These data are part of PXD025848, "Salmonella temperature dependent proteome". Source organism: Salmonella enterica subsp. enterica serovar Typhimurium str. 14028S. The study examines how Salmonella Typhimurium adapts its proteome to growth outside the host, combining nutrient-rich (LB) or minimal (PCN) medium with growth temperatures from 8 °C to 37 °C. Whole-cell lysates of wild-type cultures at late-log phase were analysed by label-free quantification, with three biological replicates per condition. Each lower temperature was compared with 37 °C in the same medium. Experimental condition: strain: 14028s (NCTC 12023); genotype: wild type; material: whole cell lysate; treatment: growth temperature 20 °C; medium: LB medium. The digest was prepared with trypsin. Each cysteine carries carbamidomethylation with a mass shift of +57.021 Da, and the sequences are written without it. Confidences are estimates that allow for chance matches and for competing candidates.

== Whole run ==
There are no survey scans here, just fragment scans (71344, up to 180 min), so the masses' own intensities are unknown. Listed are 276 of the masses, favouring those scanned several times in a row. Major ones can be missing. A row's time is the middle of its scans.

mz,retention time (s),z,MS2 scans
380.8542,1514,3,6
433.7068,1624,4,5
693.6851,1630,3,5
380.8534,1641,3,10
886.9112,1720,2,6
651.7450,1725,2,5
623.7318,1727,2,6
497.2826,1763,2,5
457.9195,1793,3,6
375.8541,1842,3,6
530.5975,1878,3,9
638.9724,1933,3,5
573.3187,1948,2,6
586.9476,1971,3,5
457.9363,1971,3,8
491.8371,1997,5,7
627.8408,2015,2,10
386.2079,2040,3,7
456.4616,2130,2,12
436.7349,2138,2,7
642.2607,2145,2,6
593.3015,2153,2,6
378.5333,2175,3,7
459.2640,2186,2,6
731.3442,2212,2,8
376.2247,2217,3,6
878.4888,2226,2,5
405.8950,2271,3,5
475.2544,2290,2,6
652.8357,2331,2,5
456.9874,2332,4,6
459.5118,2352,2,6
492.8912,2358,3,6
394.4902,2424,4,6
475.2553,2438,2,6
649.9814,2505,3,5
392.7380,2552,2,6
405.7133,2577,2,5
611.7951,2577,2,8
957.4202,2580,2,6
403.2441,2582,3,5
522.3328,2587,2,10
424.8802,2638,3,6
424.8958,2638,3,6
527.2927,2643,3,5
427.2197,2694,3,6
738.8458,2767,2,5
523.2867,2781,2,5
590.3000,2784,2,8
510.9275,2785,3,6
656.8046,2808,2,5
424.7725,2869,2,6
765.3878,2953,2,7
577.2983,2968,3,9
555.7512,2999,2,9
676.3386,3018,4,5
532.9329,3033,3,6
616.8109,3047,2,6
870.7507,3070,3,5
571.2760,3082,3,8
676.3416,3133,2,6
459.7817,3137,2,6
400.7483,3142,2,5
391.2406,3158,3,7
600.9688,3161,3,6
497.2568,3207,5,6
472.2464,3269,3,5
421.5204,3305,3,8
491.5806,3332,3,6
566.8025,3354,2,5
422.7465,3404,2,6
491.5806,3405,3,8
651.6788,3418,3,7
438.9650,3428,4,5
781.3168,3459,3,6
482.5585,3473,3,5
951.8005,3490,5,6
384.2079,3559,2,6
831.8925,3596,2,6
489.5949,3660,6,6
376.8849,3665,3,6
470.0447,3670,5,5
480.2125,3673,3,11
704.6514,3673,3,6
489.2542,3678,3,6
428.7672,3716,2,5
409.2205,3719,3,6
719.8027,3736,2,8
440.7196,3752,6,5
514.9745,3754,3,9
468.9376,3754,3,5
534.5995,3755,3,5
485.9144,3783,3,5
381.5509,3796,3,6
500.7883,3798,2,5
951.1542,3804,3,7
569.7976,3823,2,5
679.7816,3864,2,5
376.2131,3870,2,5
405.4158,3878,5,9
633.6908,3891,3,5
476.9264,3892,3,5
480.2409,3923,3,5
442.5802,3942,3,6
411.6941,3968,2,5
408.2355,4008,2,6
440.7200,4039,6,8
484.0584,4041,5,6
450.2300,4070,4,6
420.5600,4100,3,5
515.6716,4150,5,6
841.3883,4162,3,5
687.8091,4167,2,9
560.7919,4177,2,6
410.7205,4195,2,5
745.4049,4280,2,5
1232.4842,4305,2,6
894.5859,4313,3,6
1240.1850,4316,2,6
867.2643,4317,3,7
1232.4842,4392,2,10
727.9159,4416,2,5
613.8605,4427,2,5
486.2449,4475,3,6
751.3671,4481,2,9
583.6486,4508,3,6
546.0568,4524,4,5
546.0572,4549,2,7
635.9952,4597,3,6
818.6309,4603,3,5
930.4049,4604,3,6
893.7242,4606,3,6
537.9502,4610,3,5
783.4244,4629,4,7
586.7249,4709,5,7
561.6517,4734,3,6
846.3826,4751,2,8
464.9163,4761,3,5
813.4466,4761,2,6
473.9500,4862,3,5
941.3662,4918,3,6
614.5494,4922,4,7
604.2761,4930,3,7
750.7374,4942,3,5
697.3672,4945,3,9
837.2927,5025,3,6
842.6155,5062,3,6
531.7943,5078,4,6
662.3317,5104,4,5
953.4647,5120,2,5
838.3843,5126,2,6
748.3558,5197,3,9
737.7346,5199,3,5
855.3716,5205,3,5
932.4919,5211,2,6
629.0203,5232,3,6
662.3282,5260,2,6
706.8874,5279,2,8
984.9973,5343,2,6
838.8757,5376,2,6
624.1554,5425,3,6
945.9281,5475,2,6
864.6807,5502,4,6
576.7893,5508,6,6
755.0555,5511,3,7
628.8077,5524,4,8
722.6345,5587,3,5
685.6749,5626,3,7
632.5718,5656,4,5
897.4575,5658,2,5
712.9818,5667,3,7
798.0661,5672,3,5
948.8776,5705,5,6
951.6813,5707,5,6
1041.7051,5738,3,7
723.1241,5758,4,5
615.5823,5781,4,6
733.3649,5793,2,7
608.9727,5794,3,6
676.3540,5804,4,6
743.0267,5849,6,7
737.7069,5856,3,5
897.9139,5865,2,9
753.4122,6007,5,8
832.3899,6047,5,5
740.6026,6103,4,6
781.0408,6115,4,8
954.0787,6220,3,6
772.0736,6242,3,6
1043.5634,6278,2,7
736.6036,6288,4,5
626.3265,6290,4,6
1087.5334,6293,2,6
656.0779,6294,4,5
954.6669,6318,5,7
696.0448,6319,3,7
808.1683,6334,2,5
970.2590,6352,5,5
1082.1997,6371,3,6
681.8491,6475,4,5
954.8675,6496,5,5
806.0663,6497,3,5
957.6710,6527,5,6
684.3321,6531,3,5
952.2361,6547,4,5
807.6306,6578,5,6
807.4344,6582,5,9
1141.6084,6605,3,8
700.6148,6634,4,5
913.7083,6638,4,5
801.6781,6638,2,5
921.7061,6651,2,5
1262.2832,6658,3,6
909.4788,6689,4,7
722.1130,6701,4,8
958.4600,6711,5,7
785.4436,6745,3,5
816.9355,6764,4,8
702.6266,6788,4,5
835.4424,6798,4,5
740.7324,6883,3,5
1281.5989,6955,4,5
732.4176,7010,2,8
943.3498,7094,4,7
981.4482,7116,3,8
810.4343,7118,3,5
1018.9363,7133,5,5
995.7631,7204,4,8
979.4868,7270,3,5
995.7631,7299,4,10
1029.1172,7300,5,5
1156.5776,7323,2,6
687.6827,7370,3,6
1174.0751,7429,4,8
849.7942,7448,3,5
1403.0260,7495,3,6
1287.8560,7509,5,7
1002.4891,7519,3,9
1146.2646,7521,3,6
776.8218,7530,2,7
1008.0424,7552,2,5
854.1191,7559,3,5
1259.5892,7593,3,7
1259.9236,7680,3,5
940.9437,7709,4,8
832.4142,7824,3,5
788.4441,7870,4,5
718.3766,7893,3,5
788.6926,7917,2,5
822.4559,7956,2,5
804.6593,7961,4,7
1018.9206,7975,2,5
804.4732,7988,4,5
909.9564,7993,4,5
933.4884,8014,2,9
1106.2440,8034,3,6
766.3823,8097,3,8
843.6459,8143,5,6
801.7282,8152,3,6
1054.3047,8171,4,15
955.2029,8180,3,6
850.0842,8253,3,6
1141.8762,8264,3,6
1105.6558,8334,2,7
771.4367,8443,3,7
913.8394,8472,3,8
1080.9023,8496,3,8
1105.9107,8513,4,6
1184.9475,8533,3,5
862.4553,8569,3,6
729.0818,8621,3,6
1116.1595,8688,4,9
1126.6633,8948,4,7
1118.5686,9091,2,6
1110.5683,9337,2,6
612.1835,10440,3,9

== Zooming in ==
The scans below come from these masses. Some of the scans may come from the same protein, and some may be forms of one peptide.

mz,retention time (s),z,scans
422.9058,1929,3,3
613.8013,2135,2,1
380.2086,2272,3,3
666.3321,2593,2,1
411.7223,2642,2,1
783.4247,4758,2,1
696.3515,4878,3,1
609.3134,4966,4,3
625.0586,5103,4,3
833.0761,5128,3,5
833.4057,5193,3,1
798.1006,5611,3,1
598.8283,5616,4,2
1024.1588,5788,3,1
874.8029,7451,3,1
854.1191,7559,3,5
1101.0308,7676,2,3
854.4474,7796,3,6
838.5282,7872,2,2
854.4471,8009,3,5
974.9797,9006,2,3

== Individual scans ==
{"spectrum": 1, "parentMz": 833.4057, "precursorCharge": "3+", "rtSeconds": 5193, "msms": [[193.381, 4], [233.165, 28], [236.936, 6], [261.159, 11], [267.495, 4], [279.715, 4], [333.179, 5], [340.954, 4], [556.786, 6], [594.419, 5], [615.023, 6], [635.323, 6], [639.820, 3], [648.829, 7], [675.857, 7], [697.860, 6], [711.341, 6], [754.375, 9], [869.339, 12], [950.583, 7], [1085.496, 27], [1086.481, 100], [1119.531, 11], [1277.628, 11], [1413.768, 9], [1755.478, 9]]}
Best candidate: FIMDKHPEITTVPYDSYQN[Deamidated]AK (0.80); else anything else (0.20)
Ions assigned: 233.165: a2 | 261.159: b2 | 333.179: y3 | 635.323: b5 | 648.829: b11-NH3++ | 697.860: b12-H2O++ | 711.341: y6 | 754.375: b6-H2O | 1086.481: y9 | 1119.531: y19++

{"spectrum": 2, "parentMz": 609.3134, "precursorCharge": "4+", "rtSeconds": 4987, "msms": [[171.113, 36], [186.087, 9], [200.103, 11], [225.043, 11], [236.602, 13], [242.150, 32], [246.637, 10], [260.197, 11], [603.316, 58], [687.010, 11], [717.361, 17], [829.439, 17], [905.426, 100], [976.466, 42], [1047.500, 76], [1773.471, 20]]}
Best candidate: unassigned
Some peaks fit a peptide that may have been co-isolated: AVAAGMNPMDLK/2 at m/z 609.31, with 171.113: b2 | 242.150: b3 | 260.197: y2 | 603.316: y5 | 717.361: y6 | 905.426: y8 | 1047.500: y10

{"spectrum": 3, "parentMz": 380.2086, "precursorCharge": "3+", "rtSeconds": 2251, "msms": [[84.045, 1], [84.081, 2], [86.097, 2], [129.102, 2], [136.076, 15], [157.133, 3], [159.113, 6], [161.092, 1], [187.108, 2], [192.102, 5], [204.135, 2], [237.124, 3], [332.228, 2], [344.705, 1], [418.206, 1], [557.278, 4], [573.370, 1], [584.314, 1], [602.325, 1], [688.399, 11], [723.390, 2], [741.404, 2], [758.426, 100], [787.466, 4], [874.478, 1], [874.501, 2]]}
Best candidate: YTSVDQLKGK (0.99)
Ions assigned: 84.045: Q-NH3 immonium | 84.081: K-NH3 immonium | 86.097: L/I immonium | 129.102: y1-H2O | 136.076: Y immonium | 187.108: y2-NH3 | 204.135: y2 | 237.124: a2 | 332.228: y3 | 344.705: y6++ | 573.370: y5 | 688.399: y6 | 787.466: y7 | 874.501: y8

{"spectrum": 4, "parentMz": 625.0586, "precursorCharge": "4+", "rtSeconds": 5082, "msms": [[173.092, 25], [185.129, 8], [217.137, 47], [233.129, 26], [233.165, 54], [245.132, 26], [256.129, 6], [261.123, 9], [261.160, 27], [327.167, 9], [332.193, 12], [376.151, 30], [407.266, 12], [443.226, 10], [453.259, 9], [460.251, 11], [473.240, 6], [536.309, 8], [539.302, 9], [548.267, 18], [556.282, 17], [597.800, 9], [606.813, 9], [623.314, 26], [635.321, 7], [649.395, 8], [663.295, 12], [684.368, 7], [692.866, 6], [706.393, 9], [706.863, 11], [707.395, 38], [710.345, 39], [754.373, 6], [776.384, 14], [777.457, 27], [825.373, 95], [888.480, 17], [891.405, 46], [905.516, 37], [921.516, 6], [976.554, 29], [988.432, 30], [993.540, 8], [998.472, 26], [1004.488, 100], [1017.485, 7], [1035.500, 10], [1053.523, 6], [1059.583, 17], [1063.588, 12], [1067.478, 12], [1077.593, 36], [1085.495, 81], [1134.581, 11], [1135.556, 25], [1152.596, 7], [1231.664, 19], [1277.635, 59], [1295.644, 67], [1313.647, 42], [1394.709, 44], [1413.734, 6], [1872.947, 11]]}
Best candidate: FIMDKHPEITTVPYDSYQNAK (0.99)
Ions assigned: 233.129: internal PY-CO | 233.165: a2 | 261.123: internal PY | 261.160: b2 | 332.193: y3 | 376.151: internal PYD | 443.226: y4-NH3 | 460.251: y4 | 556.282: b9++ | 597.800: b10-H2O++ | 606.813: b10++ | 623.314: y5 | 635.321: b5 | 706.863: b12++ | 710.345: y6 | 754.373: b6-H2O | 825.373: y7 | 988.432: y8 | 998.472: b8 | 1053.523: y18++ | 1067.478: y9-H2O | 1085.495: y9 | 1295.644: b11-H2O | 1313.647: b11 | 1394.709: b12-H2O
Looks chimeric with: IMIDLDGTENK/2 at m/z 624.81, with 245.132: b2 | 473.240: b4 | 548.267: y5 | 663.295: y6 | 891.405: y8 | 1004.488: y9

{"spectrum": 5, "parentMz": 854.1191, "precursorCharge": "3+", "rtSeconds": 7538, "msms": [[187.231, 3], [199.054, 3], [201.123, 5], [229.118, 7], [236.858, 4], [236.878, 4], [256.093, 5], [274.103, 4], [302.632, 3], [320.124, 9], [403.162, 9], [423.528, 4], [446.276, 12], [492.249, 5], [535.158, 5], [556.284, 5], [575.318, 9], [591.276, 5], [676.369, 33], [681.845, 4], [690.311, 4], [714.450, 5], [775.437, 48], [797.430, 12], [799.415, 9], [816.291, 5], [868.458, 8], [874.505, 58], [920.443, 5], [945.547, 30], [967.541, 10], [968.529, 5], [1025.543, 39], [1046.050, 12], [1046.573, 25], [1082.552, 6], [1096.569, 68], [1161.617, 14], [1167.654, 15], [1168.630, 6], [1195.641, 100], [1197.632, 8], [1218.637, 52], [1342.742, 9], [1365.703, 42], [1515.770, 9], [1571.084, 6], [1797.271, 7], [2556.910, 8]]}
Best candidate: LDLQNGRIDAVFGDTAVVTEWLK (0.99)
Ions assigned: 201.123: a2 | 229.118: b2 | 256.093: internal GDT-H2O | 274.103: internal GDT | 320.124: internal FGD | 446.276: y3 | 575.318: y4 | 676.369: y5 | 775.437: y6 | 797.430: b7 | 874.505: y7 | 945.547: y8 | 1025.543: b9 | 1046.050: y19++ | 1096.569: b10 | 1161.617: y10 | 1167.654: a11 | 1195.641: b11 | 1218.637: y11 | 1365.703: y12

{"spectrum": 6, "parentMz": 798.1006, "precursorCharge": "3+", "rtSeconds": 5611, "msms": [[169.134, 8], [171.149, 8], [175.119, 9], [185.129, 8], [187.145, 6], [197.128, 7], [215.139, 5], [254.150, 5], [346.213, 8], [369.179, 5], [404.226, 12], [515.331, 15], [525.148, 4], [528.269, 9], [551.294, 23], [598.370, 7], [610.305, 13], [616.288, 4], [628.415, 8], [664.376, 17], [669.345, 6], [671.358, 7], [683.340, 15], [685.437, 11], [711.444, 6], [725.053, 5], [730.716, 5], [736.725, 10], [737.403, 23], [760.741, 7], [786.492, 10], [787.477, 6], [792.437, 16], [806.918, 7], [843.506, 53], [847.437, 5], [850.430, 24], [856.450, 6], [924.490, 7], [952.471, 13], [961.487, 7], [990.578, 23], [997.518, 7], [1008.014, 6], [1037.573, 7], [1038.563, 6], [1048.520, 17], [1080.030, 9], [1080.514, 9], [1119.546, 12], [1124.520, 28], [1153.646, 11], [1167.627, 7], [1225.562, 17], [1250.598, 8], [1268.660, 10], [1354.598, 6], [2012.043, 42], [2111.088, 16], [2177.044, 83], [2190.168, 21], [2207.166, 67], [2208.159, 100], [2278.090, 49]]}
Best candidate: LAPVGDKVTDKDYFGTGLGIAVR (0.99)
Ions assigned: 175.119: y1 | 185.129: b2 | 254.150: internal PVG | 369.179: internal PVGD | 515.331: y5 | 628.415: y6 | 664.376: b7-NH3 | 685.437: y7 | 736.725: y21+++ | 786.492: y8 | 792.437: precursor-NH3+++ | 806.918: y15++ | 843.506: y9 | 847.437: y16-H2O++ | 856.450: y16++ | 990.578: y10 | 997.518: y19-H2O++ | 1153.646: y11 | 1268.660: y12 | 2012.043: y19 | 2111.088: y20 | 2190.168: y21-H2O | 2208.159: y21
Looks chimeric with: LTGGLRLPNDETGDCQLFTQR/3 at m/z 797.73, with 215.139: b2 | 404.226: y3 | 551.294: y4 | 598.370: b6 | 952.471: y7 | 1037.573: b10 | 1124.520: y9 | 1225.562: y10 | 1354.598: y11 | 2177.044: y19 | 2278.090: y20

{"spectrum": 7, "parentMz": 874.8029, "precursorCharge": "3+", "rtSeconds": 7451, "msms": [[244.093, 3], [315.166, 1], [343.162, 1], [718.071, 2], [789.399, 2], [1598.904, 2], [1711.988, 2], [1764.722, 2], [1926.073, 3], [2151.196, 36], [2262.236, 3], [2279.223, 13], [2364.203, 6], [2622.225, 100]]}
Best candidate: DAGVEPQDVLEVVMVGGSTRVPLVR (0.90)
Ions assigned: 244.093: b3 | 315.166: a4 | 343.162: b4 | 1598.904: y15 | 1711.988: y16 | 1926.073: y18 | 2151.196: y20 | 2262.236: y21-H2O

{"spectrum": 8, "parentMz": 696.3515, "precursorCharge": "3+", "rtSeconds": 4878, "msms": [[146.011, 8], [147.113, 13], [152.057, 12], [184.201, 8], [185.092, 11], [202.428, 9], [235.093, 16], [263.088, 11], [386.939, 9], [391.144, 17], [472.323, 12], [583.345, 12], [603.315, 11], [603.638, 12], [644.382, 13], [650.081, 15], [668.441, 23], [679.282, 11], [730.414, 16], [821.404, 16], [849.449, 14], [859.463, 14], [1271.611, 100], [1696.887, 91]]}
Best candidate: MMQPSIKPADEGSAGDIIAR (0.90)
Ions assigned: 185.092: internal PS | 235.093: a2 | 263.088: b2 | 391.144: b3 | 472.323: y4 | 859.463: y9 | 1271.611: y13 | 1696.887: y17

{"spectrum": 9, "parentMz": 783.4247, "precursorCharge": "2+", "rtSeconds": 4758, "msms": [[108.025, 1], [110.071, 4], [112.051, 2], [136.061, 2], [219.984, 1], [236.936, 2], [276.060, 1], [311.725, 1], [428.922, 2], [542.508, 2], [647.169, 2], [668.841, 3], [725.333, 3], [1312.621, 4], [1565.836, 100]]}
Best candidate: no reliable match

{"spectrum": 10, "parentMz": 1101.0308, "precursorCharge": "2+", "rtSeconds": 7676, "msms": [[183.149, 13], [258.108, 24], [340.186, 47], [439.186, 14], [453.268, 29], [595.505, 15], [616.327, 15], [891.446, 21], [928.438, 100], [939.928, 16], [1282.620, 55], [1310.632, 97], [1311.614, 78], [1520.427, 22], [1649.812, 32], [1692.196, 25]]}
Best candidate: RFTFFNDPDGLPLELYEQ (0.60); else anything else (0.40)
Ions assigned: 258.108: y2-H2O | 340.186: internal PLE | 439.186: y3 | 891.446: y7 | 928.438: b7 | 1310.632: b11 | 1649.812: b14

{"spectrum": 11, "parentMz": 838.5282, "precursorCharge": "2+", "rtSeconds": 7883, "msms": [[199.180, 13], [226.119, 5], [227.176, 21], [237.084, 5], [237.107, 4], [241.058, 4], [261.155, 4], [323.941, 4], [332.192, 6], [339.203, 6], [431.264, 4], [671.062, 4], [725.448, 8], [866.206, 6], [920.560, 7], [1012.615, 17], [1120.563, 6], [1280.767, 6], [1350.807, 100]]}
Best candidate: LLVPGALGGLAGLLVANK (0.90)
Ions assigned: 199.180: a2 | 226.119: internal PGA | 227.176: b2 | 261.155: y2 | 332.192: y3 | 339.203: internal PGAL | 431.264: y4 | 725.448: y16++ | 1012.615: y11 | 1350.807: y15

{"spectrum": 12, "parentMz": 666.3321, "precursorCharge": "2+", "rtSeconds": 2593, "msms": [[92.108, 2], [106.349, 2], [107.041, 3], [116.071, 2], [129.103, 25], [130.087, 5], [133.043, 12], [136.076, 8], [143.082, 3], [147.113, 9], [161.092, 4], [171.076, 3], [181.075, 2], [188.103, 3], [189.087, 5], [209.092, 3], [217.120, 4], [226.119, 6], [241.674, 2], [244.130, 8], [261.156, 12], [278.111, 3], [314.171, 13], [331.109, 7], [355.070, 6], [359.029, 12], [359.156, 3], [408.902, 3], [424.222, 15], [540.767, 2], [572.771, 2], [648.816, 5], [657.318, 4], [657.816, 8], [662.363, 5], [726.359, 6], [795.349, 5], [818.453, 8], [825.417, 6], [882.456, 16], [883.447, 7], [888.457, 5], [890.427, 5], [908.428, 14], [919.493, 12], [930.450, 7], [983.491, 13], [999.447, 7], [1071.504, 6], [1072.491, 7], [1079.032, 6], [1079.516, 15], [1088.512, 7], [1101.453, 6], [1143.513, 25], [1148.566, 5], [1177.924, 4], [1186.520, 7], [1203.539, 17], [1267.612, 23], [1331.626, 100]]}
Best candidate: KDGTYETIYNK (0.90)
Ions assigned: 129.103: y1-H2O | 130.087: y1-NH3 | 136.076: Y immonium | 147.113: y1 | 226.119: b2-H2O | 244.130: b2 | 261.156: y2 | 424.222: y3 | 657.318: precursor-H2O++ | 657.816: precursor-NH3++ | 795.349: b7 | 890.427: b8-H2O | 908.428: b8 | 930.450: y7 | 1071.504: b9 | 1088.512: y9 | 1186.520: y10-NH3 | 1203.539: y10

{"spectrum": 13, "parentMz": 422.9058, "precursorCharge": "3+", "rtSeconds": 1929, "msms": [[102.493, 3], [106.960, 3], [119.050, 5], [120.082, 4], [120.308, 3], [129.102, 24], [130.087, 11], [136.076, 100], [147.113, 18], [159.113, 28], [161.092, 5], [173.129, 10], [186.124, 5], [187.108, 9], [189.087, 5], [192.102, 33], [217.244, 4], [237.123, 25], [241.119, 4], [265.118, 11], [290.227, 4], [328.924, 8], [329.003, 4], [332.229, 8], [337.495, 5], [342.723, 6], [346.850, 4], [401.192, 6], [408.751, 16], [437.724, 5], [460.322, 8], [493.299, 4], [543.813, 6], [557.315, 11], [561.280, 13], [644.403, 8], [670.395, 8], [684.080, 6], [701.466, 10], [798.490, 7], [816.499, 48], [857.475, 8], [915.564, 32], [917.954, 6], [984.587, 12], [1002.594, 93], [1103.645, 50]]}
Relative to scan 3, the neutral mass is about 128.09 Da heavier. Moved by the same mass, divided by the ion's charge: that scan's y2 to 332.229 (y3 here), y3 to 460.322 (y4 here), y5 to 701.466 (y6 here), y6 to 816.499 (y7 here), y6++ to 408.751 (y7++ here).
Best candidate: YTSVDQLKGKK (0.99)
Ions assigned: 129.102: y1-H2O | 130.087: y1-NH3 | 136.076: Y immonium | 147.113: y1 | 159.113: internal SV-CO | 161.092: internal TS-CO | 186.124: internal KG | 187.108: internal SV | 189.087: internal TS | 237.123: a2 | 265.118: b2 | 332.229: y3 | 342.723: y6-NH3++ | 408.751: y7++ | 460.322: y4 | 543.813: y10-NH3++ | 701.466: y6 | 798.490: y7-H2O | 816.499: y7 | 915.564: y8 | 984.587: y9-H2O | 1002.594: y9 | 1103.645: y10

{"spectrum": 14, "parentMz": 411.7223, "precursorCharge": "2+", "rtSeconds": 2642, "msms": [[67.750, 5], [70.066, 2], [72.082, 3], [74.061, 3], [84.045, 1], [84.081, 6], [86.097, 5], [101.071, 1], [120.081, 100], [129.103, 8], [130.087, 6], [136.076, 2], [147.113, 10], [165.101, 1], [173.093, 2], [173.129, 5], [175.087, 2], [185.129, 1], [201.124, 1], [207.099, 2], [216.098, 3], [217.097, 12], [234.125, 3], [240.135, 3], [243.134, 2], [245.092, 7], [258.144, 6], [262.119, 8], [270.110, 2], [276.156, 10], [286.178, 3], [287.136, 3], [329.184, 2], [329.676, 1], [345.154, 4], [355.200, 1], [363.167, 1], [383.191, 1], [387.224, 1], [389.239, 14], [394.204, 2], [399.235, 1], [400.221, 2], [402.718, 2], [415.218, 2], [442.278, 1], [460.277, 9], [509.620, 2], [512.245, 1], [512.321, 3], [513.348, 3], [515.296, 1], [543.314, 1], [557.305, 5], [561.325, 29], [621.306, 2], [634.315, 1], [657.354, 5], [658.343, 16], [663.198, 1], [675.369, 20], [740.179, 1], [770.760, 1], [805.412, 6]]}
Best candidate: FNTALEK (0.99)
Ions assigned: 74.061: T immonium | 84.045: E-H2O immonium | 84.081: K-NH3 immonium | 86.097: L/I immonium | 120.081: F immonium | 129.103: y1-H2O | 130.087: y1-NH3 | 147.113: y1 | 173.093: internal TA | 185.129: internal AL | 216.098: internal NT | 234.125: a2 | 243.134: internal LE | 245.092: b2-NH3 | 258.144: y2-H2O | 262.119: b2 | 276.156: y2 | 286.178: internal TAL | 287.136: internal NTA | 329.184: y6-H2O++ | 329.676: y6-NH3++ | 345.154: b3-H2O | 363.167: b3 | 389.239: y3 | 400.221: internal NTAL | 402.718: precursor-H2O++ | 415.218: internal TALE | 460.277: y4 | 543.314: y5-H2O | 561.325: y5 | 657.354: y6-H2O | 658.343: y6-NH3 | 675.369: y6

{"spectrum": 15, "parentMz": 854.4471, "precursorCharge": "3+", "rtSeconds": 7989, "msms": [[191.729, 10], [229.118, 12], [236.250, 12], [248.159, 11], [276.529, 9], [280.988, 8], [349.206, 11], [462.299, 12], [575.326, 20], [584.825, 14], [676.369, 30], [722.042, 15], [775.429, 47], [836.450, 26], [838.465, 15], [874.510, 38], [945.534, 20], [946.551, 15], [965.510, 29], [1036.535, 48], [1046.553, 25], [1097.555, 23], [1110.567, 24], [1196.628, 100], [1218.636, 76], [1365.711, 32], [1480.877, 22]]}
Relative to scan 5, this peptide measures about 0.98 Da heavier. Shared peaks include that scan's b2, y4, y5, y6, y7, y8, y11 and y12. Moved by the same mass, divided by the ion's charge: scan 5's b10 to 1097.555, b11 to 1196.628, y19++ to 1046.553.
Best candidate: LDLQN[Deamidated]GRIDAVFGDTAVVTEWLK (0.90)
Ions assigned: 229.118: b2 | 575.326: y4 | 676.369: y5 | 775.429: y6 | 874.510: y7 | 945.534: y8 | 1046.553: y19++ | 1097.555: b10 | 1110.567: y20++ | 1196.628: b11 | 1218.636: y11 | 1365.711: y12

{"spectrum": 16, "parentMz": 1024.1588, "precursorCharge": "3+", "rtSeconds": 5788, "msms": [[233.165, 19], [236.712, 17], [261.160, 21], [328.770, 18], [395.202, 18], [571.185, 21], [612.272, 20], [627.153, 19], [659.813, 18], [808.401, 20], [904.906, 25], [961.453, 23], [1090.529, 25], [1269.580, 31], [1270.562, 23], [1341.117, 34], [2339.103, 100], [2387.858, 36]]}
Best candidate: LFEAAAQCSGILAGCTPEQEKGLQDYGR isolated at M+1 (0.90)
Ions assigned: 233.165: a2 | 261.160: b2 | 395.202: y3 | 808.401: y7 | 904.906: y16++ | 961.453: y17++ | 1269.580: y23++ | 2339.103: y21

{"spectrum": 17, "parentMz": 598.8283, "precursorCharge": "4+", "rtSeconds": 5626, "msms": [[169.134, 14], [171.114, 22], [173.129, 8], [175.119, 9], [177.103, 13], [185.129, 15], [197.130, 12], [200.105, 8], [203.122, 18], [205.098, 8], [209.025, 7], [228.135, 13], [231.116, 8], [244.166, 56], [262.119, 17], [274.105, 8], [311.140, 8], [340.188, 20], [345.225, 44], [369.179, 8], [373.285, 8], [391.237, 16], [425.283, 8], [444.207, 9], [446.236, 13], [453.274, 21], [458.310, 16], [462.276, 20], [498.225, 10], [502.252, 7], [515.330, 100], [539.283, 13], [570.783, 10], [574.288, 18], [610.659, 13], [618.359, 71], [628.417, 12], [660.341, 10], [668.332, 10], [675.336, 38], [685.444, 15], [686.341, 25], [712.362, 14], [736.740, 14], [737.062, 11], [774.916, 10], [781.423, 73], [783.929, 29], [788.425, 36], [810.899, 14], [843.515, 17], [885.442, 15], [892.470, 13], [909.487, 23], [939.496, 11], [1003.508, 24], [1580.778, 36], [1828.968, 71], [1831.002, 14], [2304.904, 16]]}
Same neutral mass as scan 6, in a different charge state and at about the same time. Shared peaks include that scan's b2, y1, y5, y6, y7, y9 and y21+++.
Best candidate: LAPVGDKVTDKDYFGTGLGIAVR (0.90)
Ions assigned: 175.119: y1 | 185.129: b2 | 345.225: y3 | 369.179: internal PVGD | 458.310: y4 | 515.330: y5 | 628.417: y6 | 685.444: y7 | 736.740: y21+++ | 843.515: y9 | 939.496: b18++
Looks chimeric with: AVGESLEAQQYGVAFPK/3 at m/z 598.64, with 171.114: b2 | 228.135: b3 | 244.166: y2 | 391.237: y3 | 462.276: y4 | 686.341: b7 | 781.423: y7 | 909.487: y8

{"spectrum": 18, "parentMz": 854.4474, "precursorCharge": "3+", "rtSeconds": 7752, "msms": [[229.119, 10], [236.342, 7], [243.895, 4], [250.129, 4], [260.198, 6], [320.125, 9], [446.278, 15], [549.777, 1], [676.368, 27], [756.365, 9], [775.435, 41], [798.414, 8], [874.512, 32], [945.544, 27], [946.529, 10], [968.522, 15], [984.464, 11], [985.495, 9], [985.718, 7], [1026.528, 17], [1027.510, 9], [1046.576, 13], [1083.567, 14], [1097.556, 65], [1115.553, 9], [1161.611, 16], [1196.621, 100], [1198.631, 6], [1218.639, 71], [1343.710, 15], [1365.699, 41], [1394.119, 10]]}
Same precursor as scan 15, but 4 min earlier. Shared peaks include scan 15's b10, b11, y5, y6, y7, y8, y11 and y12.
Best candidate: LDLQN[Deamidated]GRIDAVFGDTAVVTEWLK (0.95)
Ions assigned: 229.119: b2 | 260.198: y2 | 320.125: internal FGD | 446.278: y3 | 676.368: y5 | 775.435: y6 | 798.414: b7 | 874.512: y7 | 945.544: y8 | 985.495: b19-NH3++ | 1026.528: b9 | 1046.576: y9 | 1097.556: b10 | 1161.611: y10 | 1196.621: b11 | 1218.639: y11 | 1343.710: b12 | 1365.699: y12

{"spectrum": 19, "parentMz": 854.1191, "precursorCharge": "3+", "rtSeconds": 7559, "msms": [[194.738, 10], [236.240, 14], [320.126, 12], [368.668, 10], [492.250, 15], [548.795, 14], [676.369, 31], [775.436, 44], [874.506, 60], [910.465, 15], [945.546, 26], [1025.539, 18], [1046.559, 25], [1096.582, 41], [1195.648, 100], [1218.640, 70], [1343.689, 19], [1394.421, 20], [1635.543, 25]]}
The same precursor as scan 5 and at about the same time. Recurring here: that scan's b9, b10, b11, y5, y6, y7, y8 and y11.
Best candidate: LDLQNGRIDAVFGDTAVVTEWLK (0.90)
Ions assigned: 320.126: internal FGD | 548.795: b10++ | 676.369: y5 | 775.436: y6 | 874.506: y7 | 945.546: y8 | 1025.539: b9 | 1096.582: b10 | 1195.648: b11 | 1218.640: y11

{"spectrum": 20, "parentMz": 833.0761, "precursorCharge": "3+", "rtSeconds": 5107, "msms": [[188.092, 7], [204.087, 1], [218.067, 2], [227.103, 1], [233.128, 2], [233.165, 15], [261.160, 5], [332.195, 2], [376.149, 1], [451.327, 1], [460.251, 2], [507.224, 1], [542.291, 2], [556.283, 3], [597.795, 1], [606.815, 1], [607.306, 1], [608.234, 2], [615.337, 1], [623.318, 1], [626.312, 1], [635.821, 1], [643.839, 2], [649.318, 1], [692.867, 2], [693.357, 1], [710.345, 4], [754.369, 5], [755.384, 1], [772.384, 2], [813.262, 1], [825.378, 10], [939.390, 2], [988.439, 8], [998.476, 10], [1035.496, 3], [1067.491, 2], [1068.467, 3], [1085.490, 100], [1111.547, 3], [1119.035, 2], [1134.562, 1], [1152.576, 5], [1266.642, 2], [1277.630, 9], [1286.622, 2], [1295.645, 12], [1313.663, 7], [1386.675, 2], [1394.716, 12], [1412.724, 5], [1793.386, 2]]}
The same neutral mass as scan 4, in a different charge state and at about the same time. Recurring here: scan 4's b11, y3, y4, y5, y6, y7, y8 and y9.
Best candidate: FIMDKHPEITTVPYDSYQNAK (0.99)
Ions assigned: 227.103: internal PE | 233.165: a2 | 261.160: b2 | 332.195: y3 | 376.149: internal PYD | 460.251: y4 | 507.224: b4 | 556.283: b9++ | 597.795: b10-H2O++ | 606.815: b10++ | 623.318: y5 | 710.345: y6 | 754.369: b6-H2O | 755.384: b13++ | 772.384: b6 | 825.378: y7 | 988.439: y8 | 998.476: b8 | 1067.491: y9-H2O | 1068.467: y9-NH3 | 1085.490: y9 | 1111.547: b9 | 1119.035: y19++ | 1295.645: b11-H2O | 1313.663: b11 | 1386.675: y12 | 1394.716: b12-H2O | 1412.724: b12

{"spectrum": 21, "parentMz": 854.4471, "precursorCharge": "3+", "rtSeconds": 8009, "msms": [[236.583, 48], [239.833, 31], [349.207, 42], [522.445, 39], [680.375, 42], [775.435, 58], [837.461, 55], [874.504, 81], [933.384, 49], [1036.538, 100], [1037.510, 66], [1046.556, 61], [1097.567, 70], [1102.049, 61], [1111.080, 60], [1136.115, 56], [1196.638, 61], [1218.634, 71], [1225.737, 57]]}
Same precursor as scan 15 and at about the same time. Shared peaks include that scan's b10, b11, y6, y7, y11 and y19++.
Best candidate: LDLQN[Deamidated]GRIDAVFGDTAVVTEWLK (0.80); else anything else (0.20)
Ions assigned: 775.435: y6 | 874.504: y7 | 1046.556: y19++ | 1097.567: b10 | 1102.049: y20-NH3++ | 1196.638: b11 | 1218.634: y11

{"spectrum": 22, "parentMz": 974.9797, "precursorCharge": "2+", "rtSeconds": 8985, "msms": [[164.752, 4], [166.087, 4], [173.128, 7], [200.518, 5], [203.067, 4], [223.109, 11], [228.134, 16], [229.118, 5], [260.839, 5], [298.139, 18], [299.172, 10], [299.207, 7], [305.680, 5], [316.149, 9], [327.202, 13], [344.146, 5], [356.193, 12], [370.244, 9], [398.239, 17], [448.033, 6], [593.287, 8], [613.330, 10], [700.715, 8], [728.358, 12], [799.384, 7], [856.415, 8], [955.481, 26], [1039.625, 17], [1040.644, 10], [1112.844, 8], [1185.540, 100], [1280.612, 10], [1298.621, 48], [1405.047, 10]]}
Best candidate: AGVVASQDQVDDLLDSLGF (0.99)
Ions assigned: 166.087: y1 | 203.067: internal DS | 223.109: y2 | 228.134: b3 | 229.118: internal DL | 298.139: internal LDS-H2O | 299.207: a4 | 316.149: internal LDS | 327.202: b4 | 344.146: internal DDL | 370.244: a5 | 398.239: b5 | 613.330: b7 | 728.358: b8 | 856.415: b9 | 955.481: b10 | 1185.540: b12 | 1280.612: b13-H2O | 1298.621: b13

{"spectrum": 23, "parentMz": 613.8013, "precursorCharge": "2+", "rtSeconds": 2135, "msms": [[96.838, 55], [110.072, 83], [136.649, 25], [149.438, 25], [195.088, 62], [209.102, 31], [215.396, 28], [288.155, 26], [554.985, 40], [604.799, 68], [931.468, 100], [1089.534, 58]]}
Best candidate: HGTPEQSAMIR (0.90)
Ions assigned: 110.072: H immonium | 195.088: b2 | 604.799: precursor-H2O++ | 931.468: y8 | 1089.534: y10

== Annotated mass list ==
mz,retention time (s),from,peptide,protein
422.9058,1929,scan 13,YTSVDQLKGKK,artI
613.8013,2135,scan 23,HGTPEQSAMIR,ispB
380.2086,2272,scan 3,YTSVDQLKGK,artI
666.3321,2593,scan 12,KDGTYETIYNK,artI
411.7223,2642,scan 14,FNTALEK,artI
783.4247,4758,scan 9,not assigned,-
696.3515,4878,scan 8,MMQPSIKPADEGSAGDIIAR,cheZ
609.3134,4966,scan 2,not assigned,-
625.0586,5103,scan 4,FIMDKHPEITTVPYDSYQNAK,artI
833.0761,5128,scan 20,FIMDKHPEITTVPYDSYQNAK,artI
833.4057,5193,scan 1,FIMDKHPEITTVPYDSYQN[Deamidated]AK (uncertain),"artI, if the peptide is right"
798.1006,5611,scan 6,LAPVGDKVTDKDYFGTGLGIAVR,artI
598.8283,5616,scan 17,LAPVGDKVTDKDYFGTGLGIAVR,artI
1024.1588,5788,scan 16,LFEAAAQCSGILAGCTPEQEKGLQDYGR isolated at M+1,ispB
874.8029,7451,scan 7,DAGVEPQDVLEVVMVGGSTRVPLVR,hscA
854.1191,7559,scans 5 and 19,LDLQNGRIDAVFGDTAVVTEWLK,artI
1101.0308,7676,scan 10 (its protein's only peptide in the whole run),RFTFFNDPDGLPLELYEQ (uncertain),"yaeR, if the peptide is right (rests on one peptide)"
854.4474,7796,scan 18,LDLQN[Deamidated]GRIDAVFGDTAVVTEWLK,artI
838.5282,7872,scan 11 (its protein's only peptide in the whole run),LLVPGALGGLAGLLVANK,yebE (rests on one peptide)
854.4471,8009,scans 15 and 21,LDLQN[Deamidated]GRIDAVFGDTAVVTEWLK,artI
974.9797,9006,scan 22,AGVVASQDQVDDLLDSLGF,cheZ

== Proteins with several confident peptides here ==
- Scans 3, 4, 5, 6, 12, 13, 14, 15, 17, 18, 19 and 20: 7 peptides of Arginine transport system (artI, A0A0F6AZ63). These scans cover residues 118-128, 140-183, 188-210, 220-226 and 229-239 of its 243 residues. Scans 1 and 21 may belong here too.
- Scans 8 and 22: 2 peptides of Protein phosphatase CheZ (cheZ, P07800). These scans cover residues 1-20 and 196-214 of its 214 residues.
- Scans 16 and 23: 2 peptides of Octaprenyl diphosphate synthase (ispB, A0A0F6B791). These scans cover residues 232-259 and 304-314 of its 381 residues.